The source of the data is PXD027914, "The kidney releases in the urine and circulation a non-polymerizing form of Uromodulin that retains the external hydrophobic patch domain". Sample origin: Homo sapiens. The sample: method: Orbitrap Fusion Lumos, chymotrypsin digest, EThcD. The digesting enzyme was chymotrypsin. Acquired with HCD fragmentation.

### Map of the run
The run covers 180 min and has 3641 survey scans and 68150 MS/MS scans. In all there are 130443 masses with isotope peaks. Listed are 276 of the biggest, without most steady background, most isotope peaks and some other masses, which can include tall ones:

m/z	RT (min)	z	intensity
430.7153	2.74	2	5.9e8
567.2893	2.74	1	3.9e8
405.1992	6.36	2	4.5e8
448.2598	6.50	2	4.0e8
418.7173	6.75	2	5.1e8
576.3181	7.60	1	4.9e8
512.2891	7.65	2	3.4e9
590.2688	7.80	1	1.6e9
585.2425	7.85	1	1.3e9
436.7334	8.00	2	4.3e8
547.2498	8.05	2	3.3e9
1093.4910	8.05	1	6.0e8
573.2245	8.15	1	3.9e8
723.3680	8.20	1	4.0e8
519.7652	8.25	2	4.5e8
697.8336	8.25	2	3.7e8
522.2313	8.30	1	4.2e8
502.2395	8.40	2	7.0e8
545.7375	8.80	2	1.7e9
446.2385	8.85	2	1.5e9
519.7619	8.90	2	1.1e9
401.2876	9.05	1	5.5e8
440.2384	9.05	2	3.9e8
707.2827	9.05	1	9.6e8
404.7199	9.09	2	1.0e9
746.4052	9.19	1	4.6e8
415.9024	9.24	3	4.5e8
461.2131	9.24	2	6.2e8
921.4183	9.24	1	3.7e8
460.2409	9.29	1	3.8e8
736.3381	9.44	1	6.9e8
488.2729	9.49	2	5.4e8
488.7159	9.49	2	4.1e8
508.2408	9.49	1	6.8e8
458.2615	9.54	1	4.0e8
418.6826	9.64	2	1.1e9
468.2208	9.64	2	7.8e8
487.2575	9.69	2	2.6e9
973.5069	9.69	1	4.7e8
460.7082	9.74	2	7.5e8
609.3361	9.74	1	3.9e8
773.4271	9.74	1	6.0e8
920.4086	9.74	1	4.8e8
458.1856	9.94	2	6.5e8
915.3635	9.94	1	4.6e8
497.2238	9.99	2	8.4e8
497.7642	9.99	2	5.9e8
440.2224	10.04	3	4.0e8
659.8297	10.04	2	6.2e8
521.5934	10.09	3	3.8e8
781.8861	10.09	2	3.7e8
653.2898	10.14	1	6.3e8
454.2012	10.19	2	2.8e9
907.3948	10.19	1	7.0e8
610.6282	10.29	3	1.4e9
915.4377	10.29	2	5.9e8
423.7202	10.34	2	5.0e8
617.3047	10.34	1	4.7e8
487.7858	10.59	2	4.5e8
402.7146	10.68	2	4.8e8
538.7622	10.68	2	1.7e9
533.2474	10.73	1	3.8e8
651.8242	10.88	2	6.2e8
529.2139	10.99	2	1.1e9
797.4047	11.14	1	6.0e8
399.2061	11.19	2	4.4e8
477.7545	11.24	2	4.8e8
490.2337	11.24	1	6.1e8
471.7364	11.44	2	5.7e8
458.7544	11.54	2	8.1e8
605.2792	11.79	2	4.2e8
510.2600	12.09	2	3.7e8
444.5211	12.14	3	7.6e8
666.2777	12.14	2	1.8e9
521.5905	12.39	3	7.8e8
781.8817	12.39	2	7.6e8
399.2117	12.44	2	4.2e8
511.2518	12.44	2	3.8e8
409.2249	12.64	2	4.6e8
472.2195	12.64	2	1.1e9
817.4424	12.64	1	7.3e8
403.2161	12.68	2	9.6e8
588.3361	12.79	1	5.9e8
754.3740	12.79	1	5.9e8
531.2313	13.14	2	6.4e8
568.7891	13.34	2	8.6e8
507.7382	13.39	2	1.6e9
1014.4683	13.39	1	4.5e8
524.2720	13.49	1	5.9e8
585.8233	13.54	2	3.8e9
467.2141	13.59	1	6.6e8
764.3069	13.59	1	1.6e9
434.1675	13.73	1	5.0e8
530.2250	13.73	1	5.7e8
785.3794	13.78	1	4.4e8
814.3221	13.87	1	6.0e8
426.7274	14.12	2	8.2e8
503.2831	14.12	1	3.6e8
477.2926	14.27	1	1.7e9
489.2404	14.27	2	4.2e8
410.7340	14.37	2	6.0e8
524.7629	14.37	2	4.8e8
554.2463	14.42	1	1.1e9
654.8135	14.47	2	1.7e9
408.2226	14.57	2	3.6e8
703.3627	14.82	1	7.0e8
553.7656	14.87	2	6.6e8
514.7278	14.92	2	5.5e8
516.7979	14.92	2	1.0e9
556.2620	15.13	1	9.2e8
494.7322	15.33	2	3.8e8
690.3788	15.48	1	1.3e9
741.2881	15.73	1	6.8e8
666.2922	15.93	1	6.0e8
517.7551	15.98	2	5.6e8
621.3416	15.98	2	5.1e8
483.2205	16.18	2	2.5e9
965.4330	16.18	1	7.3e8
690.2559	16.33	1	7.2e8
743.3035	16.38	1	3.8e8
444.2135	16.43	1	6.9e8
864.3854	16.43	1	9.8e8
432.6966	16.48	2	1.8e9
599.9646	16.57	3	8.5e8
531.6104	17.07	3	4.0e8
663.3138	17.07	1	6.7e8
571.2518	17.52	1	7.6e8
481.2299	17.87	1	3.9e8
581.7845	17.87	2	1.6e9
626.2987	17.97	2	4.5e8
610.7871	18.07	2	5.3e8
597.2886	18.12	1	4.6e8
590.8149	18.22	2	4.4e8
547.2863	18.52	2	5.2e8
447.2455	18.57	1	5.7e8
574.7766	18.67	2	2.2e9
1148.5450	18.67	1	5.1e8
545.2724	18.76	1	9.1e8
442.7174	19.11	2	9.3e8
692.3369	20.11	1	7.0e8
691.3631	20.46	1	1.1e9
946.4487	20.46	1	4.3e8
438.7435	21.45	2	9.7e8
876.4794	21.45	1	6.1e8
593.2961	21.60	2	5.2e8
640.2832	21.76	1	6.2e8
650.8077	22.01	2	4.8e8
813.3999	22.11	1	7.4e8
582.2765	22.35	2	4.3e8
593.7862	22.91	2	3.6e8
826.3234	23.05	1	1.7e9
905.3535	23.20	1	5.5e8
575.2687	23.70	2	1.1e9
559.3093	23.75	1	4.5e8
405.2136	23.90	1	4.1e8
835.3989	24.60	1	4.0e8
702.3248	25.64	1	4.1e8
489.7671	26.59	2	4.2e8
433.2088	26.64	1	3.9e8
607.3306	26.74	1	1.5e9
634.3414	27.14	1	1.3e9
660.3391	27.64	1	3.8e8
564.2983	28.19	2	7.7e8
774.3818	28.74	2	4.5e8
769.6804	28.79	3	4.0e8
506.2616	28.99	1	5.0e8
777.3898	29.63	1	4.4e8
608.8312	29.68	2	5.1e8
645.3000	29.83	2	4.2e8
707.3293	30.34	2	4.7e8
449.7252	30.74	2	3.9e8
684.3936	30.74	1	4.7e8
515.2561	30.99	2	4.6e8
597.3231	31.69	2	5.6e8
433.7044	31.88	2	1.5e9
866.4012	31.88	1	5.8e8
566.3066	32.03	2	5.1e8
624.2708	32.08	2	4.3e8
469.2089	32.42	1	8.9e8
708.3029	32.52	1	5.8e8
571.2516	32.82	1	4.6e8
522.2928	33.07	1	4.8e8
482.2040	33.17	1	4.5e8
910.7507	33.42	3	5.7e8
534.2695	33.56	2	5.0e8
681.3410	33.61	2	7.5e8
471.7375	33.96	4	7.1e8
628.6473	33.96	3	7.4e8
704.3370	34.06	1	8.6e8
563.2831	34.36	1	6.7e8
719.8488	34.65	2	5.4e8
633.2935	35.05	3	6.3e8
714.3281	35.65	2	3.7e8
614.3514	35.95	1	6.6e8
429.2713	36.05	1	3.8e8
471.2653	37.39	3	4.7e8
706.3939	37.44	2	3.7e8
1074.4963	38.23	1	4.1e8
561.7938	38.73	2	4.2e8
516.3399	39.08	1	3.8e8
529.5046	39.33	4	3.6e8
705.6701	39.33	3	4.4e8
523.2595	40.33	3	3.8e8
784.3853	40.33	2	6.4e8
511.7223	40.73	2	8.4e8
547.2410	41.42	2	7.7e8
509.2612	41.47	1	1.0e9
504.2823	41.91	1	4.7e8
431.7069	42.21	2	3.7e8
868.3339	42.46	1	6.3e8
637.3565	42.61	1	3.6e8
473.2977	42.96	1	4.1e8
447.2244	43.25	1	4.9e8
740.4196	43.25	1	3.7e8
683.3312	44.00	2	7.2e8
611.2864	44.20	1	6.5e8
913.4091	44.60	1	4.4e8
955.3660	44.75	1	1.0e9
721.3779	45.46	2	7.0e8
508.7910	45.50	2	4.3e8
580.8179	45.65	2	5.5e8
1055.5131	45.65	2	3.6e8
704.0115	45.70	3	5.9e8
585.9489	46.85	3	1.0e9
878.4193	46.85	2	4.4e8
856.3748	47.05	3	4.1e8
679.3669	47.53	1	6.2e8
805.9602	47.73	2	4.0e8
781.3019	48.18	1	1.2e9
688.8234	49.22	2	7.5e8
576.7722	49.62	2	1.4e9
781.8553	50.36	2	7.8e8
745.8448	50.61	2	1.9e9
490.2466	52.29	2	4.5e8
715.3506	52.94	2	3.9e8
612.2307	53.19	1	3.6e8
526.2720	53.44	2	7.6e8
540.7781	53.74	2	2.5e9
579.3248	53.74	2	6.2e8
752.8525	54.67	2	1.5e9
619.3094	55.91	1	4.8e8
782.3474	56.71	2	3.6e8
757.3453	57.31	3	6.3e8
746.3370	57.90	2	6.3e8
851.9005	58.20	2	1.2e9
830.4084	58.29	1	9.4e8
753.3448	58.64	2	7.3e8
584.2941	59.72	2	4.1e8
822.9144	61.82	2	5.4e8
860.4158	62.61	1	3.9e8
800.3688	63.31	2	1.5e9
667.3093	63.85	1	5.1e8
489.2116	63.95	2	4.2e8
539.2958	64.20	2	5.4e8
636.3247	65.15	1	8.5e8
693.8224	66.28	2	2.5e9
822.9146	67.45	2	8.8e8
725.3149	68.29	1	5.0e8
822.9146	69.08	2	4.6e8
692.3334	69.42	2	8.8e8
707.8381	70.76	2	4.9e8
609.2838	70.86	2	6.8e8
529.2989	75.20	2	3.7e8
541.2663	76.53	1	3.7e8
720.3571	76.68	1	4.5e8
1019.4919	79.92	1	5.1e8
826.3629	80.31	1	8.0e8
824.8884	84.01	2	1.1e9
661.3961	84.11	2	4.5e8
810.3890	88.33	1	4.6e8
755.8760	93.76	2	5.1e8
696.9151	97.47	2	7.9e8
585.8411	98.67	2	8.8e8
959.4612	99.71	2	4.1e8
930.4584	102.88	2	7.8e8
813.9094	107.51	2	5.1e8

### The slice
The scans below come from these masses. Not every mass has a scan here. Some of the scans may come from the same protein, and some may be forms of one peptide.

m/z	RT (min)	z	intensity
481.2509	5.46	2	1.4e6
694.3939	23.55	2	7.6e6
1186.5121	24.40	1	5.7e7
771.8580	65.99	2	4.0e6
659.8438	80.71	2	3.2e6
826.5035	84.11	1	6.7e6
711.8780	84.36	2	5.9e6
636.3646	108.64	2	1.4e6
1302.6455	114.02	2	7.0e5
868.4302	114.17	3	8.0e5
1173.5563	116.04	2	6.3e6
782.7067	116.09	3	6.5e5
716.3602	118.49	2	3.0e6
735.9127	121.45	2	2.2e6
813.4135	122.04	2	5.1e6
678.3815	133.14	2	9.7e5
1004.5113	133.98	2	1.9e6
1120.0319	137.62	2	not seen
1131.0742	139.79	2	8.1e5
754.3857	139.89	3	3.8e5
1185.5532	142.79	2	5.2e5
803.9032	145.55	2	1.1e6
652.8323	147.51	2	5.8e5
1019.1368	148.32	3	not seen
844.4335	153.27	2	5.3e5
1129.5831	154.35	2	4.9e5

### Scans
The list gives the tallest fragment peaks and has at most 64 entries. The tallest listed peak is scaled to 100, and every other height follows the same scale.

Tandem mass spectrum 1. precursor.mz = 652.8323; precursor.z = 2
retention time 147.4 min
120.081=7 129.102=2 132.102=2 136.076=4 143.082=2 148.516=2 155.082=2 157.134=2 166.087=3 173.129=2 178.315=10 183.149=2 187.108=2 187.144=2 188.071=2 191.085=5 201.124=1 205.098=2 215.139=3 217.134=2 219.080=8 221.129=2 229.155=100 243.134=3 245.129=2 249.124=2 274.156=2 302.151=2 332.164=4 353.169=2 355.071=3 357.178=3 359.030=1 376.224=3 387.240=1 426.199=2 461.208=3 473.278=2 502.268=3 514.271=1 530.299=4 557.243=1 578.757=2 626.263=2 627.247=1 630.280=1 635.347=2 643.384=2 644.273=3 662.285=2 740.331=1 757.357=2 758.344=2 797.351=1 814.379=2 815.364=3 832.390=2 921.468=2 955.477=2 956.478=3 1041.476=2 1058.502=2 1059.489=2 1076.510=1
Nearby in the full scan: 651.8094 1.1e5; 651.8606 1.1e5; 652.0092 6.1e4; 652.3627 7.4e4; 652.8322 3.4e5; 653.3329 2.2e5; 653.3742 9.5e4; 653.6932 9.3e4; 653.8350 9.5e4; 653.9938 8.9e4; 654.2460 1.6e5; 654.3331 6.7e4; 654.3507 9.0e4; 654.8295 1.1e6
Candidate sequences:
#1 SMLENSLGPFPL: secure
Peak annotations:
120.08  imm F
132.10  y1
155.08  internal GP
173.13  internal SL-CO
191.09  a2
201.12  internal SL
215.14  internal LE-CO
217.13  internal PF-CO
219.08  b2
229.16  y2
243.13  internal LE
245.13  internal PF
302.15  internal GPF
332.16  b3
357.18  internal LEN
376.22  y3
461.21  b4
473.28  y4
530.30  y5
557.24  b5-H2O
643.38  y6
644.27  b6-H2O
662.29  b6
757.36  b7-H2O
758.34  b7-NH3
814.38  b8-H2O
815.36  b8-NH3
832.39  b8
956.48  y9-NH3
1058.50  b10-H2O
1059.49  b10-NH3
1076.51  b10

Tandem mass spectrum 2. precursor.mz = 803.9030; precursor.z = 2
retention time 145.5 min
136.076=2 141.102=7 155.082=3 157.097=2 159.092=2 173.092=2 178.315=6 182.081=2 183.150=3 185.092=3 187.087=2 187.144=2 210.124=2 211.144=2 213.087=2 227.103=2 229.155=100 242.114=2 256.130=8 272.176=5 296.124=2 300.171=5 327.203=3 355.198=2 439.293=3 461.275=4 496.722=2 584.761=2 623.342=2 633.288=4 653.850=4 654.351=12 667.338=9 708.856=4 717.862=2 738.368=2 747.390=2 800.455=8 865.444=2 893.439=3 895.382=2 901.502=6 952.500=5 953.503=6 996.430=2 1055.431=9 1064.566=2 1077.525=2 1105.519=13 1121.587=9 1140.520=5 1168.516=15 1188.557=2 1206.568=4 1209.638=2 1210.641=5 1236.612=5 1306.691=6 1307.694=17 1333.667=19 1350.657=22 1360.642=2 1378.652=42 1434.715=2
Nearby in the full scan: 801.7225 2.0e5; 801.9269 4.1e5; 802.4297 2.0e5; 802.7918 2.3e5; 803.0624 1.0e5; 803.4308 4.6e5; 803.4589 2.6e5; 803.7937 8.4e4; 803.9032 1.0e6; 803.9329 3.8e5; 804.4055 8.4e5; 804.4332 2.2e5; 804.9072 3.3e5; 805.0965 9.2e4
Candidate sequences:
#1 ATTPDGYTPELPLPL + a sodium ion in place of a proton (+21.982 Da) (site open): probable
Peak annotations:
136.08  imm Y
155.08  b2-H2O
173.09  b2
185.09  internal PD-CO
211.14  y2-H2O
213.09  internal PD
229.16  y2
256.13  b3-H2O
439.29  y4
800.46  y7
901.50  y8
1055.43  b10
1064.57  y9
1121.59  y10
1140.52  a11
1168.52  b11
1236.61  y11
1333.67  y12
1350.66  a13
1360.64  b13-H2O
1378.65  b13
1434.72  y13

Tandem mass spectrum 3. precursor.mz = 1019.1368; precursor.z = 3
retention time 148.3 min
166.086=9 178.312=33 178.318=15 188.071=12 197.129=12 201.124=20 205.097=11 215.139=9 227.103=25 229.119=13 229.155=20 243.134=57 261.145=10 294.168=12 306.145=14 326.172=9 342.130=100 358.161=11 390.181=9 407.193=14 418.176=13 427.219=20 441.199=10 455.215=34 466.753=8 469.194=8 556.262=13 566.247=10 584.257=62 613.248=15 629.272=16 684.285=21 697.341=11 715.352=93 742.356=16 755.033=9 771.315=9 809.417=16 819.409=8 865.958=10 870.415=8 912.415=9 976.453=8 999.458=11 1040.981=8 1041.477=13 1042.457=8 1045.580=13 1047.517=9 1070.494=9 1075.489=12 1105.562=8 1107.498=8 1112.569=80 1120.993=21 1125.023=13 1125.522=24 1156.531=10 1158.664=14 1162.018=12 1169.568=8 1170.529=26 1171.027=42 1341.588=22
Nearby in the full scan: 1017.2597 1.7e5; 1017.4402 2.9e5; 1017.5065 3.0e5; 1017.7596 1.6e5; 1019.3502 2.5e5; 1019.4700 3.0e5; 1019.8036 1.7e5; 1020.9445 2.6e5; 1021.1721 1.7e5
Candidate sequences:
#1 ISGC[Carbamidomethyl]PNIQEAVEGAM[Oxidation]HIQEC[Carbamidomethyl]VPEDLEL selected as M+1: probable
Peak annotations:
201.12  b2
243.13  y2-H2O
261.15  y2
326.17  internal VPE
342.13  internal PED
358.16  internal EDL
390.18  a4
418.18  b4
441.20  internal VPED
455.22  internal PEDL
584.26  internal PEDLE
629.27  b6
697.34  y6-H2O
715.35  y6
742.36  b7
870.42  b8
976.45  b18++
999.46  b9
1040.98  b19++
1041.48  b19++ iso1
1070.49  b10
1120.99  b20++
1162.02  b21-NH3++
1169.57  b11
1170.53  b21++
1171.03  b21++ iso1

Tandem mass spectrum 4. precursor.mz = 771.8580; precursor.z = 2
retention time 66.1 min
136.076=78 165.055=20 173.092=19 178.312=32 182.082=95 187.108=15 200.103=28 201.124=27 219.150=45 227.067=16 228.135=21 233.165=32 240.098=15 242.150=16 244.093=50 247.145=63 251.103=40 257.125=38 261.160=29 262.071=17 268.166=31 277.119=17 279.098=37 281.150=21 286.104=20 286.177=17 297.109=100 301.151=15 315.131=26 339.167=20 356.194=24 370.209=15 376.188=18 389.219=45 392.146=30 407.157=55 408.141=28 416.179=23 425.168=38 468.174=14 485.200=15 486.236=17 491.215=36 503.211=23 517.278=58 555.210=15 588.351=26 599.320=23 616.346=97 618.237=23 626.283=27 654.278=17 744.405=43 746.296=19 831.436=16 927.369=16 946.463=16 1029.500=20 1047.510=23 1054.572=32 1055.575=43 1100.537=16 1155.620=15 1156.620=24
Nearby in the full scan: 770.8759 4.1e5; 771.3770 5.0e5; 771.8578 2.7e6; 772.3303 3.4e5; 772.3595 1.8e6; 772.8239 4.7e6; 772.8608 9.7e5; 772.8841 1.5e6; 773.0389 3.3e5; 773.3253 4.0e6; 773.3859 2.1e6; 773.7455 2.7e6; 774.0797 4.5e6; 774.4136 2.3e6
Candidate sequences:
#1 FLQQVQSDTAQN[Deamidated]Y: secure
Peak annotations:
136.08  imm Y
182.08  y1
233.17  a2
261.16  b2
279.10  y2-H2O
297.11  y2
301.15  internal TAQ
315.13  internal AQN[Deamidated]
356.19  internal QQV
370.21  internal LQQ
389.22  b3
407.16  y3-H2O
408.14  y3-NH3
416.18  internal DTAQ
425.17  y3
517.28  b4
588.35  a5
599.32  b5-NH3
616.35  b5
744.41  b6
831.44  b7
927.37  y8
946.46  b8
1029.50  b9-H2O
1047.51  b9
1100.54  b10-H2O

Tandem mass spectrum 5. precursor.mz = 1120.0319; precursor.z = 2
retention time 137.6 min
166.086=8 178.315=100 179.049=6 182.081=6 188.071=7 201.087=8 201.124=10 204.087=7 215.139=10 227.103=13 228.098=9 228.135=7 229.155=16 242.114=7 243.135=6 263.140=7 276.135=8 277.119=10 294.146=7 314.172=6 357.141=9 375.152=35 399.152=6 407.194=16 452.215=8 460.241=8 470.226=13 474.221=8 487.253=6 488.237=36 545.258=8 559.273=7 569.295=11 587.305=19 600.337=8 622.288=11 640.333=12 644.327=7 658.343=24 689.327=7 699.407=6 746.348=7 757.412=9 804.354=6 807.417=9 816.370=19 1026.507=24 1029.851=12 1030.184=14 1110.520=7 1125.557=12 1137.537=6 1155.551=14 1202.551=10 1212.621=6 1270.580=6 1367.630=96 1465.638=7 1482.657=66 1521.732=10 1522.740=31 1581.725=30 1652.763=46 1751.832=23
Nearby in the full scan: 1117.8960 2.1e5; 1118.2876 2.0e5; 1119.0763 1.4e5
Candidate sequences:
#1 SSAEIVAVDPDEPIHGPPFDF: secure
Peak annotations:
166.09  y1
201.09  internal AE
215.14  internal EI-CO
227.10  internal EP
228.10  b3-H2O
243.14  internal EI
314.17  internal AEI
357.14  b4-H2O
375.15  b4
460.24  a5
470.23  b5-H2O
488.24  b5
569.30  b6-H2O
587.31  b6
622.29  y5
640.33  b7-H2O
658.34  b7
689.33  internal PDEPIH
757.41  b8
816.37  y7
1026.51  y9
1137.54  y10-H2O
1155.55  y10
1270.58  y11
1367.63  y12
1482.66  y13
1581.73  y14
1652.76  y15
1751.83  y16

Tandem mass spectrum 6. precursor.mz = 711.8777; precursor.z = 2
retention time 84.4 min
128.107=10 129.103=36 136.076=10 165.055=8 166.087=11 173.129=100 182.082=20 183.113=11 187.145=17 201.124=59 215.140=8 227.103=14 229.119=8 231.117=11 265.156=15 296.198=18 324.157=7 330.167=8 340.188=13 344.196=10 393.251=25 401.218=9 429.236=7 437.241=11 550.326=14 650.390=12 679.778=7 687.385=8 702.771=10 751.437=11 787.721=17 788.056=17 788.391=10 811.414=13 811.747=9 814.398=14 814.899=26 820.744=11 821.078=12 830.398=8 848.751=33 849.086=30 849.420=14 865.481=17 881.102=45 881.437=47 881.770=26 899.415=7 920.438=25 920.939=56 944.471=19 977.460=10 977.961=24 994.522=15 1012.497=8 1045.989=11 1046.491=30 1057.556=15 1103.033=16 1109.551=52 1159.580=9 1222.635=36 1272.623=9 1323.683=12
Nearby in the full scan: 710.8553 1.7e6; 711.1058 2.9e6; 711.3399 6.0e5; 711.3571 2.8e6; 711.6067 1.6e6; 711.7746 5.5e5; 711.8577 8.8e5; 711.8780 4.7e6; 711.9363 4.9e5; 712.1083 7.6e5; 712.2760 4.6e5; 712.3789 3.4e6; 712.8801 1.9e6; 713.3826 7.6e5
Candidate sequences:
#1 VTIDENTGSIKVF: secure
Peak annotations:
166.09  y1
173.13  a2
183.11  b2-H2O
201.12  b2
265.16  y2
296.20  b3-H2O
330.17  internal TID
393.25  y3
429.24  b4
650.39  y6
751.44  y7
830.40  b8
865.48  y8
899.42  b9-H2O
994.52  y9
1012.50  b10-H2O
1109.55  y10
1222.64  y11
1323.68  y12

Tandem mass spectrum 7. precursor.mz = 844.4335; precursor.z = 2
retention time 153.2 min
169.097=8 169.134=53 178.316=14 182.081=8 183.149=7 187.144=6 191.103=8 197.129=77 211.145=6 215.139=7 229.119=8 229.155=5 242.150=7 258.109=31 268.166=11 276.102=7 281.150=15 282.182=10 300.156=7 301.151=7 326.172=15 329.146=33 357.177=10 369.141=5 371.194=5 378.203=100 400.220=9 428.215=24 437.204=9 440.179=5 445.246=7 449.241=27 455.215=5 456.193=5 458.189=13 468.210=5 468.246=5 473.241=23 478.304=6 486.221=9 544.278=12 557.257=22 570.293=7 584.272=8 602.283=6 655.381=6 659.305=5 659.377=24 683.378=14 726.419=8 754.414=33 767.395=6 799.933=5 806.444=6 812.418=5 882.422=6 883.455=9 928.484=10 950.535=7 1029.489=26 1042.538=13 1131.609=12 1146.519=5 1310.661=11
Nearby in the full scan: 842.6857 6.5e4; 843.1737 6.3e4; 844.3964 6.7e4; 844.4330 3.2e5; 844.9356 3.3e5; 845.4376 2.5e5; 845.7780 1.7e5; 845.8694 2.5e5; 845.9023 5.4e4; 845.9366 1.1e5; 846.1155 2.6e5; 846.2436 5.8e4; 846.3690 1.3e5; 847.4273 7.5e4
Candidate sequences:
#1 ADAAVEPIDFPIAPVY: secure
Peak annotations:
182.08  y1
242.15  internal AAV
258.11  b3
268.17  internal APV
281.15  y2
282.18  internal PIA
300.16  internal AVE
301.15  a4
326.17  internal VEP
329.15  b4
357.18  internal DAAV
371.19  internal AAVE
378.20  y3
400.22  a5
428.22  b5
449.24  y4
455.22  internal EPID
473.24  internal PIDF
478.30  internal PIAPV
557.26  b6
570.29  internal PIDFP
659.38  y6
683.38  internal PIDFPI
767.40  b8
806.44  y7
882.42  b9
1029.49  b10
1131.61  y10
1310.66  b13

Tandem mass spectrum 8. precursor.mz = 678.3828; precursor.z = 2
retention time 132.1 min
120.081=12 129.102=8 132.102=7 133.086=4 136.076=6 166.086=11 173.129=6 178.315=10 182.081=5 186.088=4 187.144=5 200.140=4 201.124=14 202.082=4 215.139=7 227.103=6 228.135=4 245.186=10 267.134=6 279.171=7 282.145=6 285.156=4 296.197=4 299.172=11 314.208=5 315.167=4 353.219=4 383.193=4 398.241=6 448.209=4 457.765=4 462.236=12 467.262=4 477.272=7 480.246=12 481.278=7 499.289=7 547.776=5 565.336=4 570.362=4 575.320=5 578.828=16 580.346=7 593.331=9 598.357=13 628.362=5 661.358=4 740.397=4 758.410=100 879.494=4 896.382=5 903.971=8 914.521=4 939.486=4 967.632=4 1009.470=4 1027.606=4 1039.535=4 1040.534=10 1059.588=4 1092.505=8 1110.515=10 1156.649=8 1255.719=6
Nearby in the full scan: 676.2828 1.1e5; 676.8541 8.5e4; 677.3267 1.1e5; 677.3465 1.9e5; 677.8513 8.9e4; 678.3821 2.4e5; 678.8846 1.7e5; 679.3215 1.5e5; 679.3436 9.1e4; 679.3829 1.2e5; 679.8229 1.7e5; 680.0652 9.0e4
Candidate sequences:
#1 SIIGQVPPSPTLF: secure
Peak annotations:
120.08  imm F
166.09  y1
173.13  a2
186.09  internal GQ
187.14  internal TL-CO
200.14  internal QV-CO
201.12  b2
215.14  internal TL
228.14  internal QV
279.17  y2
282.15  internal PPS
285.16  internal GQV
296.20  b3-H2O
299.17  internal IGQ
314.21  b3
353.22  b4-H2O
383.19  internal PSPT
398.24  internal IGQV
477.27  y4
480.25  internal PPSPT
481.28  b5-H2O
499.29  b5
570.36  a6
580.35  b6-H2O
593.33  internal PPSPTL
598.36  b6
661.36  y6
740.40  y7-H2O
758.41  y7
879.49  b9
1059.59  b11-H2O

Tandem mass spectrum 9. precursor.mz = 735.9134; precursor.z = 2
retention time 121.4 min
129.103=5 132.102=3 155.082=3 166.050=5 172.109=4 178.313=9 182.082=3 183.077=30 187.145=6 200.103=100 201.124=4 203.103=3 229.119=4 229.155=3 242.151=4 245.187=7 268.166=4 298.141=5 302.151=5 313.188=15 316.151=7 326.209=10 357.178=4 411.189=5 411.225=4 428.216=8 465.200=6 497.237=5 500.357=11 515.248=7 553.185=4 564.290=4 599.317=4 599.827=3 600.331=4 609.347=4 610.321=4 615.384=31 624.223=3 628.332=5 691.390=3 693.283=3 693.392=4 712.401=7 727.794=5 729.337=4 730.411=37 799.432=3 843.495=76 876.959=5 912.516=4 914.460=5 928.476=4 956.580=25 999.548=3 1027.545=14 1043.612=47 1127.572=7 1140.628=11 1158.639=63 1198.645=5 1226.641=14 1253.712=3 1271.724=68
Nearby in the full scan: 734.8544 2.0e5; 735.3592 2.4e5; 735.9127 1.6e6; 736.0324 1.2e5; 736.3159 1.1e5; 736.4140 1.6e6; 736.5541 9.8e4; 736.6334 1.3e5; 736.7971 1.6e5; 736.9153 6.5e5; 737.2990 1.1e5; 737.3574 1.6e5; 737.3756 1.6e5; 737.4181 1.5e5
Candidate sequences:
#1 AQLDSIIDDRVIL: secure
Peak annotations:
132.10  y1
172.11  a2
183.08  b2-NH3
200.10  b2
201.12  internal SI
229.12  internal LD
242.15  internal QL
245.19  y2
298.14  internal LDS-H2O
313.19  b3
316.15  internal LDS
357.18  internal QLD
411.19  b4-NH3
428.22  b4
497.24  b5-H2O
500.36  y4
515.25  b5
564.29  b10++
610.32  b6-H2O
615.38  y5
628.33  b6
691.39  y12-H2O++
712.40  y6-H2O
730.41  y6
843.50  y7
956.58  y8
1043.61  y9
1127.57  b10
1140.63  y10-H2O
1158.64  y10
1198.65  a11
1226.64  b11
1253.71  y11-H2O
1271.72  y11

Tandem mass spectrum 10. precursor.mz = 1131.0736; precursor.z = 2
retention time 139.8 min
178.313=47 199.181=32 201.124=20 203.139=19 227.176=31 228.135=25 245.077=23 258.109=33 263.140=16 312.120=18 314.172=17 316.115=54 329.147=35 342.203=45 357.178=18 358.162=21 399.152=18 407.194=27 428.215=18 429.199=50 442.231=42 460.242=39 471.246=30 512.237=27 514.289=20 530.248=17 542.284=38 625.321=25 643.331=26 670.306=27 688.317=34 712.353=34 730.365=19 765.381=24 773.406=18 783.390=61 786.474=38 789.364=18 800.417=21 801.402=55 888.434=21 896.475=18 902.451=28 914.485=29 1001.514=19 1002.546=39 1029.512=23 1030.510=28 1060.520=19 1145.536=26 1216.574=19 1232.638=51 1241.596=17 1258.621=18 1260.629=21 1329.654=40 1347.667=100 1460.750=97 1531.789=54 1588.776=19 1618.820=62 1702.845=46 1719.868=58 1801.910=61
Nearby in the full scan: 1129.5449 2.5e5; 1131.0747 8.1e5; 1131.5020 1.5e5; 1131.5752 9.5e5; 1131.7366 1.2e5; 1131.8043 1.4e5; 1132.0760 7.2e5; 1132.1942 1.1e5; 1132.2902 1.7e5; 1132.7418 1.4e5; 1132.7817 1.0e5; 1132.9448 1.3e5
Candidate sequences:
#1 LLDEATSALDTESEKVVQEAL: secure
Peak annotations:
199.18  a2
203.14  y2
227.18  b2
228.14  internal VQ
245.08  internal DE
258.11  internal QE
314.17  y3-H2O
316.12  internal DEA
329.15  internal QEA
342.20  b3
357.18  internal VQE
358.16  internal LDE
428.22  internal VQEA
429.20  internal LDEA
442.23  y4-H2O
460.24  y4
471.25  b4
514.29  a5
542.28  b5
625.32  b6-H2O
643.33  b6
712.35  b7-H2O
730.37  b7
773.41  a8
783.39  b8-H2O
786.47  y7
801.40  b8
896.48  b9-H2O
914.49  b9
1001.51  a10
1002.55  y9
1029.51  b10
1030.51  b10 iso1
1232.64  y11
1241.60  b12-H2O
1329.65  y12-H2O
1347.67  y12
1460.75  y13
1531.79  y14
1618.82  y15
1702.85  b16
1719.87  y16
1801.91  b17

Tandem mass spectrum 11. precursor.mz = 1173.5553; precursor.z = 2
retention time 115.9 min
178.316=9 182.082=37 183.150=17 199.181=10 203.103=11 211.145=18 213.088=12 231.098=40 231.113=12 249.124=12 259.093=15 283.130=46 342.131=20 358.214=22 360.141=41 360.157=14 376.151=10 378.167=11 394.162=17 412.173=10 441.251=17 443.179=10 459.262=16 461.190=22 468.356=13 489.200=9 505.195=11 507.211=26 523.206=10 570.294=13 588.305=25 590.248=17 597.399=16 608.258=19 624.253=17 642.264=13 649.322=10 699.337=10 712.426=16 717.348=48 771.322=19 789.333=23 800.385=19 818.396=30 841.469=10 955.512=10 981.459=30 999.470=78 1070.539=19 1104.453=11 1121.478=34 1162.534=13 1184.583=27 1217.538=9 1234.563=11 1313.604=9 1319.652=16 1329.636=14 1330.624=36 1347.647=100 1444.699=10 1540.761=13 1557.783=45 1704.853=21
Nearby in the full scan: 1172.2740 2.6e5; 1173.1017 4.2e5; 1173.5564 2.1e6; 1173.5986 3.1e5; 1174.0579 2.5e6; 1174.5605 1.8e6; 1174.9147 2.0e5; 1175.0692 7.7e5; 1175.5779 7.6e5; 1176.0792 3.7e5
Candidate sequences:
#1 IIKIEDENDNYPIFTEETY: secure
Peak annotations:
182.08  y1
183.15  internal PI-CO
199.18  a2
203.10  internal TE-CO
211.15  internal PI
213.09  internal TE-H2O
231.10  internal TE
231.11  internal FT-H2O
249.12  internal FT
259.09  internal EE
283.13  y2
342.13  internal TEE-H2O
358.21  internal PIF
360.14  internal TEE
360.16  internal FTE-H2O
378.17  internal FTE
394.16  y3-H2O
412.17  y3
459.26  internal PIFT
461.19  internal TEET
468.36  b4
507.21  internal FTEE
523.21  y4-H2O
588.31  internal PIFTE
597.40  b5
624.25  y5-H2O
642.26  y5
712.43  b6
717.35  internal PIFTEE
771.32  y6-H2O
789.33  y6
841.47  b7
955.51  b8
981.46  y8-H2O
999.47  y8
1070.54  b9
1162.53  y9
1184.58  b10
1319.65  a11
1329.64  b11-H2O
1330.62  b11-NH3
1347.65  b11
1444.70  b12
1540.76  b13-NH3
1557.78  b13
1704.85  b14

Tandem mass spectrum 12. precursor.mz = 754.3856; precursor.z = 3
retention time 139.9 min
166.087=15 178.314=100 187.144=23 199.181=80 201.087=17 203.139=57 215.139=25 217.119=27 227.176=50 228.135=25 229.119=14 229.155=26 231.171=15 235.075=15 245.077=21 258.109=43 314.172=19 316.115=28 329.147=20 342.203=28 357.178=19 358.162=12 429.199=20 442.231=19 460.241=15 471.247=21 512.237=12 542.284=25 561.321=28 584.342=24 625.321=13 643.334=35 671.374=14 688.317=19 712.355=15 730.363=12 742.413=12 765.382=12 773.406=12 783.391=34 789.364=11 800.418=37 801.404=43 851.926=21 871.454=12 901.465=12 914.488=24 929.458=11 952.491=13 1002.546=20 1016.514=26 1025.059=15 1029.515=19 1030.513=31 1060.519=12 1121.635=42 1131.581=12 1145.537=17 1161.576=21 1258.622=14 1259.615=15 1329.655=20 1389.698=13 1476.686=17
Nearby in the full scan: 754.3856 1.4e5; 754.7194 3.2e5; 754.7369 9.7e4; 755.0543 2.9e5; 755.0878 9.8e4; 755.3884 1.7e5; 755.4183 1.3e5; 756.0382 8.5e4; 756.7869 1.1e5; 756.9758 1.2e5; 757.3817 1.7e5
Same neutral mass as scan 10, in a different charge state and at about the same time. Shared peaks include that scan's b6, b7, b8, b9, b10, y2, y4 and y9.
Candidate sequences:
#1 LLDEATSALDTESEKVVQEAL: secure
Peak annotations:
199.18  a2
201.09  internal EA
203.14  y2
227.18  b2
228.14  internal VQ
229.12  internal LD
245.08  internal DE
258.11  internal QE
314.17  y3-H2O
316.12  internal DEA
329.15  internal QEA
342.20  b3
357.18  internal VQE
358.16  internal LDE
429.20  internal LDEA
442.23  y4-H2O
460.24  y4
471.25  b4
542.28  b5
625.32  b6-H2O
643.33  b6
712.36  b7-H2O
730.36  b7
773.41  a8
783.39  b8-H2O
801.40  b8
851.93  b16++
901.47  b17++
914.49  b9
1002.55  y9
1029.52  b10
1131.58  y10
1259.62  b12
1329.66  y12-H2O

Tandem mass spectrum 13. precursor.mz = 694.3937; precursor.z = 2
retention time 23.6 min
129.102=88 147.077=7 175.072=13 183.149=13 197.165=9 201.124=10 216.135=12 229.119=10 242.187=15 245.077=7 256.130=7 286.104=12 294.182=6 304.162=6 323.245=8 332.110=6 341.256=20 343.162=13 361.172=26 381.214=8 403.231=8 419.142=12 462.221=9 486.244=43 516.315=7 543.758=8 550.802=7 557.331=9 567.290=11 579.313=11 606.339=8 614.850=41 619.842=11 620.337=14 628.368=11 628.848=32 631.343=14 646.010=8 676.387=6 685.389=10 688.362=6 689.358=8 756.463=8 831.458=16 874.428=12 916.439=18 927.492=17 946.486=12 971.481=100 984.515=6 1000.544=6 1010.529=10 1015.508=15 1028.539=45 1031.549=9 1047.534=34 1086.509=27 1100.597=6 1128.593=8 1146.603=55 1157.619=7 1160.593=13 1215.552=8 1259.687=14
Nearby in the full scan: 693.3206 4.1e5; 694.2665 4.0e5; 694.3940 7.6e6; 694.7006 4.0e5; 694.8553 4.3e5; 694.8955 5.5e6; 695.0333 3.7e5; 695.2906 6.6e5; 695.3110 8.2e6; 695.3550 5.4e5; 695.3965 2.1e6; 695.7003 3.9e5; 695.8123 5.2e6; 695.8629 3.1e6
Candidate sequences:
#1 KIVTDAKTNEGVL: secure
Peak annotations:
242.19  b2
323.25  b3-H2O
341.26  b3
550.80  b10++
557.33  b5
579.31  b11++
619.84  b12-H2O++
620.34  b12-NH3++
628.37  b6
628.85  b12++
685.39  p-H2O++
756.46  b7
831.46  y8
946.49  y9
1047.53  y10
1100.60  b10
1128.59  y11-H2O
1146.60  y11
1157.62  b11
1259.69  y12

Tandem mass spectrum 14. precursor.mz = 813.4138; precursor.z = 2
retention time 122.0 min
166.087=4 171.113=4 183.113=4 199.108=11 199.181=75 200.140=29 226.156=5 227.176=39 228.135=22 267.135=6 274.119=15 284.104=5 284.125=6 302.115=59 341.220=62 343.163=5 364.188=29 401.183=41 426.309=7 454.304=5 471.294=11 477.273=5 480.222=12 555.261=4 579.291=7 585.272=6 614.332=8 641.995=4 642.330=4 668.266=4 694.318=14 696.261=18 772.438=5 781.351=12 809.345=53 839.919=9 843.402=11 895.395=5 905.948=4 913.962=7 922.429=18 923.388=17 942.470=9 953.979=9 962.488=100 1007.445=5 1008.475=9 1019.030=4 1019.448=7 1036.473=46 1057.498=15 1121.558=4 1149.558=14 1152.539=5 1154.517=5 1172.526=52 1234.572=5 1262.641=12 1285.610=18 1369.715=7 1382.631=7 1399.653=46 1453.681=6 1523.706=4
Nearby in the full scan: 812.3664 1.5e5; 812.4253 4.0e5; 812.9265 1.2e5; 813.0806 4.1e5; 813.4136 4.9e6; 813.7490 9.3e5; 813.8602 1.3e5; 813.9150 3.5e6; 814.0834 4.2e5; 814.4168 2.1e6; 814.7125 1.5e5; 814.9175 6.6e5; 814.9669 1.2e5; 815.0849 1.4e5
Candidate sequences:
#1 IINIDDVNDHLPTF: secure
Peak annotations:
166.09  y1
199.18  a2
227.18  b2
267.14  y2
341.22  b3
343.16  internal NID
364.19  y3
426.31  a4
454.30  b4
477.27  y4
480.22  internal NDHL
614.33  y5
843.40  y7
942.47  y8
1057.50  y9
1121.56  a10
1149.56  b10
1154.52  y10-H2O
1172.53  y10
1262.64  b11
1285.61  y11
1382.63  y12-NH3
1399.65  y12

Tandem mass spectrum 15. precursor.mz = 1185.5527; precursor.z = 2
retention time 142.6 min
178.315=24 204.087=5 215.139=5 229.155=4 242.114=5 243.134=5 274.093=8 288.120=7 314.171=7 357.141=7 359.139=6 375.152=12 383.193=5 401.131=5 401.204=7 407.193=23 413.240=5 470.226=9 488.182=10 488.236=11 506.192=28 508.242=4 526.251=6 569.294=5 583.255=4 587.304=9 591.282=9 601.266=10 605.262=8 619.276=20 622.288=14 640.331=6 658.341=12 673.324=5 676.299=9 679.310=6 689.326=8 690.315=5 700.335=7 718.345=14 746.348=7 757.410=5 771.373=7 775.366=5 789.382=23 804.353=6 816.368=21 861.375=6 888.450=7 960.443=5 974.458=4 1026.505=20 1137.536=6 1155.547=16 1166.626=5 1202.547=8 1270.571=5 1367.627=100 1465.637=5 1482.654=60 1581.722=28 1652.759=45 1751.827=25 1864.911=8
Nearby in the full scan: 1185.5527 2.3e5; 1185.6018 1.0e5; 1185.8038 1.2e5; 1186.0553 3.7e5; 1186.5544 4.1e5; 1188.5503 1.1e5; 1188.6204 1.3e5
Relative to scan 5, this peptide measures about 131.04 Da heavier. Shared peaks include scan 5's y9, y10, y11, y12, y13, y14, y15 and y16. Moved by the same mass: that scan's b4 to 506.19 (b5 here), b5 to 619.28 (b6 here), b6 to 718.35 (b7 here), b7 to 789.38 (b8 here), b8 to 888.45 (b9 here).
Candidate sequences:
#1 MSSAEIVAVDPDEPIHGPPFDF: secure
Peak annotations:
215.14  internal EI-CO
243.13  internal EI
288.12  internal SAE
314.17  internal AEI
359.14  b4-H2O
375.15  internal SSAE
383.19  internal AVDP
401.20  internal SAEI
413.24  internal AEIV
488.18  b5-H2O
506.19  b5
591.28  a6
601.27  b6-H2O
619.28  b6
622.29  y5
679.31  y6
689.33  internal PDEPIH
700.34  b7-H2O
718.35  b7
771.37  b8-H2O
789.38  b8
816.37  y7
888.45  b9
1026.51  y9
1137.54  y10-H2O
1155.55  y10
1270.57  y11
1367.63  y12
1482.65  y13
1581.72  y14
1652.76  y15
1751.83  y16
1864.91  y17

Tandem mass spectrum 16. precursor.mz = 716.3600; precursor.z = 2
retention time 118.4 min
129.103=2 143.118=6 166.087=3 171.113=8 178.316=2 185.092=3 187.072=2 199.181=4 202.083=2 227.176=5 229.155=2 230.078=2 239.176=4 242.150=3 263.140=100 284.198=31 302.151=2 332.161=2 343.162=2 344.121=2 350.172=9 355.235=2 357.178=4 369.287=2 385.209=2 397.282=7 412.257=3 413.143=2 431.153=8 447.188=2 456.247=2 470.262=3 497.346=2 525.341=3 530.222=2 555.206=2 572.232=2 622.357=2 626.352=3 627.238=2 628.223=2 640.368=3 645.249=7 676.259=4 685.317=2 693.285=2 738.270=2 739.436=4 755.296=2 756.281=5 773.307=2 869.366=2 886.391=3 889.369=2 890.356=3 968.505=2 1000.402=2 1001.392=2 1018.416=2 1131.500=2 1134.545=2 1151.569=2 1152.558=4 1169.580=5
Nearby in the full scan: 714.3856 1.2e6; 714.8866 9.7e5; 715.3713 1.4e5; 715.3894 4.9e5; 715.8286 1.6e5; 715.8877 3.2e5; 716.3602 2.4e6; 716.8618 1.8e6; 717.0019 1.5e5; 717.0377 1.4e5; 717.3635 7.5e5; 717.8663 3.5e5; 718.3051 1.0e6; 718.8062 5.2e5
Candidate sequences:
#1 GIILQDVNDNSPF: secure
Peak annotations:
143.12  a2
166.09  y1
171.11  b2
185.09  internal SP
199.18  internal II-CO
202.08  internal NS
227.18  internal II
230.08  internal ND
242.15  internal LQ
263.14  y2
284.20  b3
332.16  y3-H2O
343.16  internal QDV
344.12  internal NDN
350.17  y3
355.24  internal ILQ
357.18  internal LQD
369.29  a4
397.28  b4
431.15  internal NDNS
447.19  y4-NH3
456.25  internal LQDV
470.26  internal ILQD
497.35  a5
525.34  b5
622.36  b6-H2O
640.37  b6
676.26  y6-NH3
693.29  y6
739.44  b7
889.37  y8-H2O
890.36  y8-NH3
968.51  b9
1018.42  y9-NH3
1131.50  y10-NH3
1151.57  b11-H2O
1152.56  b11-NH3
1169.58  b11

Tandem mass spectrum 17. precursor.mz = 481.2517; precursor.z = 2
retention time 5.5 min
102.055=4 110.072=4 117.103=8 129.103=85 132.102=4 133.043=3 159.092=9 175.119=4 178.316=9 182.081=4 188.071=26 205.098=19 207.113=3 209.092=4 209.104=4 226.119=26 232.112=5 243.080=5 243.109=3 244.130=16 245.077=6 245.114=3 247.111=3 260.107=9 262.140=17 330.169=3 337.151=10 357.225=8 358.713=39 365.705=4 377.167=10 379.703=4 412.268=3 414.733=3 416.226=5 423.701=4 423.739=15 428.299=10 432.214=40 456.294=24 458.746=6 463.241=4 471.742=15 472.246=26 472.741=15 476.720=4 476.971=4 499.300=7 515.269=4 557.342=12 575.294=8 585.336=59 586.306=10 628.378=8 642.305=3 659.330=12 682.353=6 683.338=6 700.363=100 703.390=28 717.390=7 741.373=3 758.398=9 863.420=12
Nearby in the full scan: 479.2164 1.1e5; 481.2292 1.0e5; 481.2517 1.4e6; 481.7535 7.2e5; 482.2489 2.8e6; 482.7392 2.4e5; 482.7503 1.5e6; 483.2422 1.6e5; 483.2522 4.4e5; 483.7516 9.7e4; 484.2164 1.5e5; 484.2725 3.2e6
Candidate sequences:
#1 RVTVEDKD: secure
Peak annotations:
102.06  imm E
244.13  y2-H2O
245.11  y2-NH3
262.14  y2
330.17  internal TVE
357.23  b3
377.17  y3
414.73  b7++
428.30  a4
456.29  b4
472.25  p-H2O++
472.74  p-NH3++
557.34  a5
585.34  b5
682.35  b6-H2O
683.34  b6-NH3
700.36  b6

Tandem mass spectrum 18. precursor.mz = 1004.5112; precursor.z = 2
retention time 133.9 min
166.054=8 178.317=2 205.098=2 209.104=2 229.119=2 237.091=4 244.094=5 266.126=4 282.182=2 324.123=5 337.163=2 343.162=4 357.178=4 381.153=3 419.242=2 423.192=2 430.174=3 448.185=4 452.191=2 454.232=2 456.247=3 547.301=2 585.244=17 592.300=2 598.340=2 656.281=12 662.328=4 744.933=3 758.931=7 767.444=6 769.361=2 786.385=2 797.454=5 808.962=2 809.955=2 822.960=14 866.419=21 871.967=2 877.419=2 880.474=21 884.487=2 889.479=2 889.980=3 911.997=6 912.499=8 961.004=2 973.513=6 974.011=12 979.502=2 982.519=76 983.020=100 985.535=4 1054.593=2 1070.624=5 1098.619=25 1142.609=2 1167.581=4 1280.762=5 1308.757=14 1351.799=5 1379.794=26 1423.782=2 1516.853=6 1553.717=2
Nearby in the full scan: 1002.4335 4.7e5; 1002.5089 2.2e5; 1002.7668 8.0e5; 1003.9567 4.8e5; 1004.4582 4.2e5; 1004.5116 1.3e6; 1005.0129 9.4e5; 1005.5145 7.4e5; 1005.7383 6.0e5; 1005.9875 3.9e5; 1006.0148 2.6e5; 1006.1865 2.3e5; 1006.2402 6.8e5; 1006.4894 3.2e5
Candidate sequences: no peptide assigned

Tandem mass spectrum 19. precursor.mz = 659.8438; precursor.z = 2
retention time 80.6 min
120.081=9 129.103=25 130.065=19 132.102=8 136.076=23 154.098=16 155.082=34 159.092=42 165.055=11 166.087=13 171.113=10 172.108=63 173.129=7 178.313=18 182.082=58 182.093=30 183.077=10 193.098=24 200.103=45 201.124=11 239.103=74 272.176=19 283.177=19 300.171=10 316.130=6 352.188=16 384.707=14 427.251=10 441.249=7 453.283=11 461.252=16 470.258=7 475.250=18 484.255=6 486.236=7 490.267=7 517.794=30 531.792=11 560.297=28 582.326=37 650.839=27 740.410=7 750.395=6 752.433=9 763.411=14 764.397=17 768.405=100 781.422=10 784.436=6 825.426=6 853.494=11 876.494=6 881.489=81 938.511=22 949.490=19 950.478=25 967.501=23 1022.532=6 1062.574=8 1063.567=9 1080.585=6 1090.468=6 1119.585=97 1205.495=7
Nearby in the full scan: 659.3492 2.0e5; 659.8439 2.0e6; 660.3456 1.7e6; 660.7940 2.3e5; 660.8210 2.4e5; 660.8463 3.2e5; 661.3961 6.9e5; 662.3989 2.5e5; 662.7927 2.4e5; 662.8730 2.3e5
Candidate sequences:
#1 QAPGKGLEWIGY: secure
Peak annotations:
136.08  imm Y
155.08  internal PG
159.09  imm W
171.11  internal GL
172.11  a2
182.08  y1
182.09  b2-H2O
183.08  b2-NH3
200.10  b2
239.10  y2
272.18  internal WI-CO
283.18  internal PGK
300.17  internal WI
316.13  internal EW
352.19  y3
453.28  internal PGKGL
475.25  b9-H2O++
484.26  b9++
486.24  internal GLEW
531.79  b10-H2O++
560.30  y10++
582.33  internal PGKGLE
650.84  p-H2O++
763.41  b8-H2O
764.40  b8-NH3
781.42  b8
949.49  b9-H2O
950.48  b9-NH3
967.50  b9
1022.53  y9
1062.57  b10-H2O
1063.57  b10-NH3
1080.59  b10
1119.59  y10

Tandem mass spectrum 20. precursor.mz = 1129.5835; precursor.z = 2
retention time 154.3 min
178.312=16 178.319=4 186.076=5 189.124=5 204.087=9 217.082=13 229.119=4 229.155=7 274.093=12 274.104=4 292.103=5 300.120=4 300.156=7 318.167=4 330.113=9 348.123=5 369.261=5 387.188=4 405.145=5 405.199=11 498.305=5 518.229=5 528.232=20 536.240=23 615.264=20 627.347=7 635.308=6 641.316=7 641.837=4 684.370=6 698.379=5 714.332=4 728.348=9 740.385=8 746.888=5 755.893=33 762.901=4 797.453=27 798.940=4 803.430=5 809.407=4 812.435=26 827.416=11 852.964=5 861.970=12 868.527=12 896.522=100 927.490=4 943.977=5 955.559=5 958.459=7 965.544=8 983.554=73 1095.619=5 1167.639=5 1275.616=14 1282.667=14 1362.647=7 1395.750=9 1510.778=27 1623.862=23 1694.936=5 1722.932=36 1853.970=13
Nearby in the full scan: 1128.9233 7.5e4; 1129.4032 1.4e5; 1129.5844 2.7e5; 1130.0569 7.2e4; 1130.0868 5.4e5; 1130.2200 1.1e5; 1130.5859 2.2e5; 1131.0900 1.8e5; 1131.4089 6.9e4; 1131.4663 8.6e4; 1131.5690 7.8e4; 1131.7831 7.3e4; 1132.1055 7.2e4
Candidate sequences:
#1 RLVEEGIVSPSDLDLVMSEGL: secure
Peak annotations:
189.12  y2
217.08  internal SE
229.12  internal VE
274.10  internal SEG
300.12  internal PSD
300.16  y3-H2O
318.17  y3
330.11  internal MSE-H2O
348.12  internal MSE
369.26  b3
387.19  y4-H2O
405.15  internal MSEG
405.20  y4
498.31  b4
518.23  y5-H2O
528.23  internal PSDLD
536.24  y5
627.35  b5
635.31  y6
641.32  internal PSDLDL
641.84  b12++
684.37  b6
698.38  b13++
746.89  b14-H2O++
755.89  b14++
797.45  b7
803.43  b15-H2O++
812.44  b15++
852.96  b16-H2O++
861.97  b16++
868.53  a8
896.52  b8
927.49  b17++
955.56  a9
965.54  b9-H2O
983.55  b9
1167.64  b11
1275.62  y12
1282.67  b12
1362.65  y13
1395.75  b13
1510.78  b14
1623.86  b15
1694.94  a16
1722.93  b16
1853.97  b17

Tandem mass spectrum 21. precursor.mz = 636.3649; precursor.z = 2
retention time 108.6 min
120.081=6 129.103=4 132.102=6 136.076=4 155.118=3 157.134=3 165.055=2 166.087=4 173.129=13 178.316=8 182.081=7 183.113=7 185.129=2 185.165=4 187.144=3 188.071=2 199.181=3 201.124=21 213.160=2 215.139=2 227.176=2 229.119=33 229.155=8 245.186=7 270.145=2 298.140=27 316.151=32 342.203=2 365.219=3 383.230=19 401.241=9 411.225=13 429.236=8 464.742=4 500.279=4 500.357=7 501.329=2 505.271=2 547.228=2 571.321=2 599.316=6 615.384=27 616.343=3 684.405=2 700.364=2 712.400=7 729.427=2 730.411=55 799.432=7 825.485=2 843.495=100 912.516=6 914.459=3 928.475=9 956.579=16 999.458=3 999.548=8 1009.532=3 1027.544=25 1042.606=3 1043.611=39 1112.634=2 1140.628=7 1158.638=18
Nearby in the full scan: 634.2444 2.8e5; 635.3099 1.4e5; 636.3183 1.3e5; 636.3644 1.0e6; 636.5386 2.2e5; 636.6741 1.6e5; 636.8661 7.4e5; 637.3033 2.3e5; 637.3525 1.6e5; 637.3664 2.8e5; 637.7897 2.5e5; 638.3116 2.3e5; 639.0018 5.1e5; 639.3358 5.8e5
Compared with scan 9, the neutral mass is about 199.10 Da lighter. Recurring here: that scan's y2, y4, y5, y6, y7, y8, y9 and y10. Moved by the same mass, divided by the ion's charge: that scan's b4 to 229.12 (b2 here), b5 to 316.15 (b3 here), b6 to 429.24 (b4 here), b10 to 928.48 (b8 here), b10++ to 464.74 (b8++ here).
Candidate sequences:
#1 LDSIIDDRVIL: secure
Peak annotations:
132.10  y1
185.17  internal VI-CO
201.12  a2
213.16  internal VI
227.18  y2-H2O
229.12  b2
245.19  y2
298.14  b3-H2O
316.15  b3
342.20  internal IID
401.24  a4
411.23  b4-H2O
429.24  b4
464.74  b8++
500.36  y4
505.27  b9-H2O++
615.38  y5
712.40  y6-H2O
730.41  y6
825.49  y7-H2O
843.50  y7
928.48  b8
956.58  y8
999.55  a9
1009.53  b9-H2O
1027.54  b9
1043.61  y9
1112.63  a10
1140.63  b10
1158.64  y10

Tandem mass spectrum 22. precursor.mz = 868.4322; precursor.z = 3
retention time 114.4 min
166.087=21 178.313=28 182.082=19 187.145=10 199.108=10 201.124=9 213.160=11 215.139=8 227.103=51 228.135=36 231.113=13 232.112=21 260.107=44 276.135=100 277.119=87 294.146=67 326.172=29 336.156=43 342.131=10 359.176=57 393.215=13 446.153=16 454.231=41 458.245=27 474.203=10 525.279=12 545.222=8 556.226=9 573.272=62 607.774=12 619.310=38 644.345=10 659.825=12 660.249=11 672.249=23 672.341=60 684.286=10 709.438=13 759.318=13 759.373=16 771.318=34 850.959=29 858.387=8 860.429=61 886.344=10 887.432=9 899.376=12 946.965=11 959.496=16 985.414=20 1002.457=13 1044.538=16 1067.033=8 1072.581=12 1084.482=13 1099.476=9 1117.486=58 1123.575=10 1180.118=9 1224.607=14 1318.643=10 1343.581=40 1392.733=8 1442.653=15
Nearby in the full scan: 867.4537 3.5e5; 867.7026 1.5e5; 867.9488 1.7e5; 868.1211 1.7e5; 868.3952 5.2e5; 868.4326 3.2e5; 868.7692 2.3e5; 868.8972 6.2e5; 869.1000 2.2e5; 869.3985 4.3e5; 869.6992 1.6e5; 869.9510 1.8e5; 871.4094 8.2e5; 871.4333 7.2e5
Candidate sequences:
#1 VLYPLQN[Deamidated]GSAPC[Carbamidomethyl]TELVPRAAEPGY: probable
Peak annotations:
182.08  y1
213.16  b2
336.16  y3
860.43  y8
959.50  y9
1044.54  b10
1072.58  y10
1123.58  b11-H2O

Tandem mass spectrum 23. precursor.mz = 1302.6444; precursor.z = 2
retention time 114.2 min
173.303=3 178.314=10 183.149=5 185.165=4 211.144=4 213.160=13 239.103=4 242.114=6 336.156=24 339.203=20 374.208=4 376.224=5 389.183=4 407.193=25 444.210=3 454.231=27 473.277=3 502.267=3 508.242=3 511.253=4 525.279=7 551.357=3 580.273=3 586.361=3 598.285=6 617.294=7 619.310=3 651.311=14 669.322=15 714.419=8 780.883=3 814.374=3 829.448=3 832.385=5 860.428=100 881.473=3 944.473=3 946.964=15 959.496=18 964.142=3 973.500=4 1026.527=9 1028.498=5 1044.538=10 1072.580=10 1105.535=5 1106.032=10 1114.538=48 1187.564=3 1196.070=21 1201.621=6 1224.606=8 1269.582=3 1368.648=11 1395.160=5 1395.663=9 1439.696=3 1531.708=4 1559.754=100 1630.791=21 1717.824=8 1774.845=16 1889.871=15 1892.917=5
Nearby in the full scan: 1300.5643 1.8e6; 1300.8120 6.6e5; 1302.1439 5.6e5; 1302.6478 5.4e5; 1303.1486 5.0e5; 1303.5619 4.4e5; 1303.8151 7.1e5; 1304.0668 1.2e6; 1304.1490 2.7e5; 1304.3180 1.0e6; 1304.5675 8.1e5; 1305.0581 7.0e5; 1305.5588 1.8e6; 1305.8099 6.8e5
Candidate sequences:
#1 VLYPLQN[Deamidated]GSAPC[Carbamidomethyl]TELVPRAAEPGY selected as M+1: probable
Peak annotations:
183.15  internal PL-CO
185.17  a2
211.14  internal PL
213.16  b2
239.10  y2
336.16  y3
339.20  internal PLQ
374.21  internal LYP
376.22  b3
454.23  internal PLQN[Deamidated]
473.28  b4
502.27  internal YPLQ
511.25  internal PLQN[Deamidated]G
525.28  internal PRAAE
586.36  b5
598.29  internal PLQN[Deamidated]GS
714.42  b6
829.45  b7
860.43  y8
959.50  y9
973.50  b9
1026.53  b10-H2O
1044.54  b10
1072.58  y10
1105.54  y21-H2O++
1106.03  y21-NH3++
1114.54  y21++
1187.56  y22-NH3++
1196.07  y22++
1201.62  y11
1531.71  b14
1559.75  y14
1630.79  y15
1717.82  y16
1774.85  y17
1889.87  y18

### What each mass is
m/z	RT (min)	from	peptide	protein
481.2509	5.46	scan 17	RVTVEDKD	DSC2
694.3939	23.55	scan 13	KIVTDAKTNEGVL	DSC2
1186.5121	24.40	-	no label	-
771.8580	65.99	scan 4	FLQQVQSDTAQN[Deamidated]Y	DSC2
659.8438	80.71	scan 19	QAPGKGLEWIGY	-
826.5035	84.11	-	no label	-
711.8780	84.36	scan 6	VTIDENTGSIKVF	DSC2
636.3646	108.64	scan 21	LDSIIDDRVIL	CRYL1
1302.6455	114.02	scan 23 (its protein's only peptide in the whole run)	VLYPLQN[Deamidated]GSAPC[Carbamidomethyl]TELVPRAAEPGY selected as M+1	PCDHB5 (or a close relative) (rests on one peptide)
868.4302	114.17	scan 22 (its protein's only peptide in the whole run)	VLYPLQN[Deamidated]GSAPC[Carbamidomethyl]TELVPRAAEPGY	PCDHB5 (or a close relative) (rests on one peptide)
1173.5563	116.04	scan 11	IIKIEDENDNYPIFTEETY	DSC2
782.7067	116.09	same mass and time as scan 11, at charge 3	IIKIEDENDNYPIFTEETY	DSC2
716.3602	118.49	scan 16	GIILQDVNDNSPF	DSC2
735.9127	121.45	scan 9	AQLDSIIDDRVIL	CRYL1
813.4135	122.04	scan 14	IINIDDVNDHLPTF	DSC2
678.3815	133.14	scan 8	SIIGQVPPSPTLF	DSC2
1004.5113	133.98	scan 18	no label	-
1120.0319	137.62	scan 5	SSAEIVAVDPDEPIHGPPFDF	DSC2
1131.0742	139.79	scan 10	LLDEATSALDTESEKVVQEAL	ABCB1 (or a close relative)
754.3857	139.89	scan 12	LLDEATSALDTESEKVVQEAL	ABCB1 (or a close relative)
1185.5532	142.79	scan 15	MSSAEIVAVDPDEPIHGPPFDF	DSC2
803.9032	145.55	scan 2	ATTPDGYTPELPLPL with a sodium ion in place of a proton (+21.982 Da) (unlocalised)	DSC2
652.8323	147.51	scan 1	SMLENSLGPFPL	DSC2
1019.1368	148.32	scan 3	ISGC[Carbamidomethyl]PNIQEAVEGAM[Oxidation]HIQEC[Carbamidomethyl]VPEDLEL selected as M+1	CRYL1
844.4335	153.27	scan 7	ADAAVEPIDFPIAPVY	ACAT1
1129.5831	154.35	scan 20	RLVEEGIVSPSDLDLVMSEGL	CRYL1

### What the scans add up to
- Scans 1, 2, 4, 5, 6, 8, 11, 13, 14, 15, 16 and 17: 12 peptides of Desmocollin-2 (DSC2, Q02487). These scans cover residues 143-167, 215-248, 283-295, 342-355, 375-382, 405-417, 518-530, 564-576 and 589-610 of its 901 residues.
- Scans 3, 9, 20 and 21: 4 peptides of Lambda-crystallin homolog (CRYL1, Q9Y2S2). These scans cover residues 75-101, 107-119 and 208-228 of its 319 residues.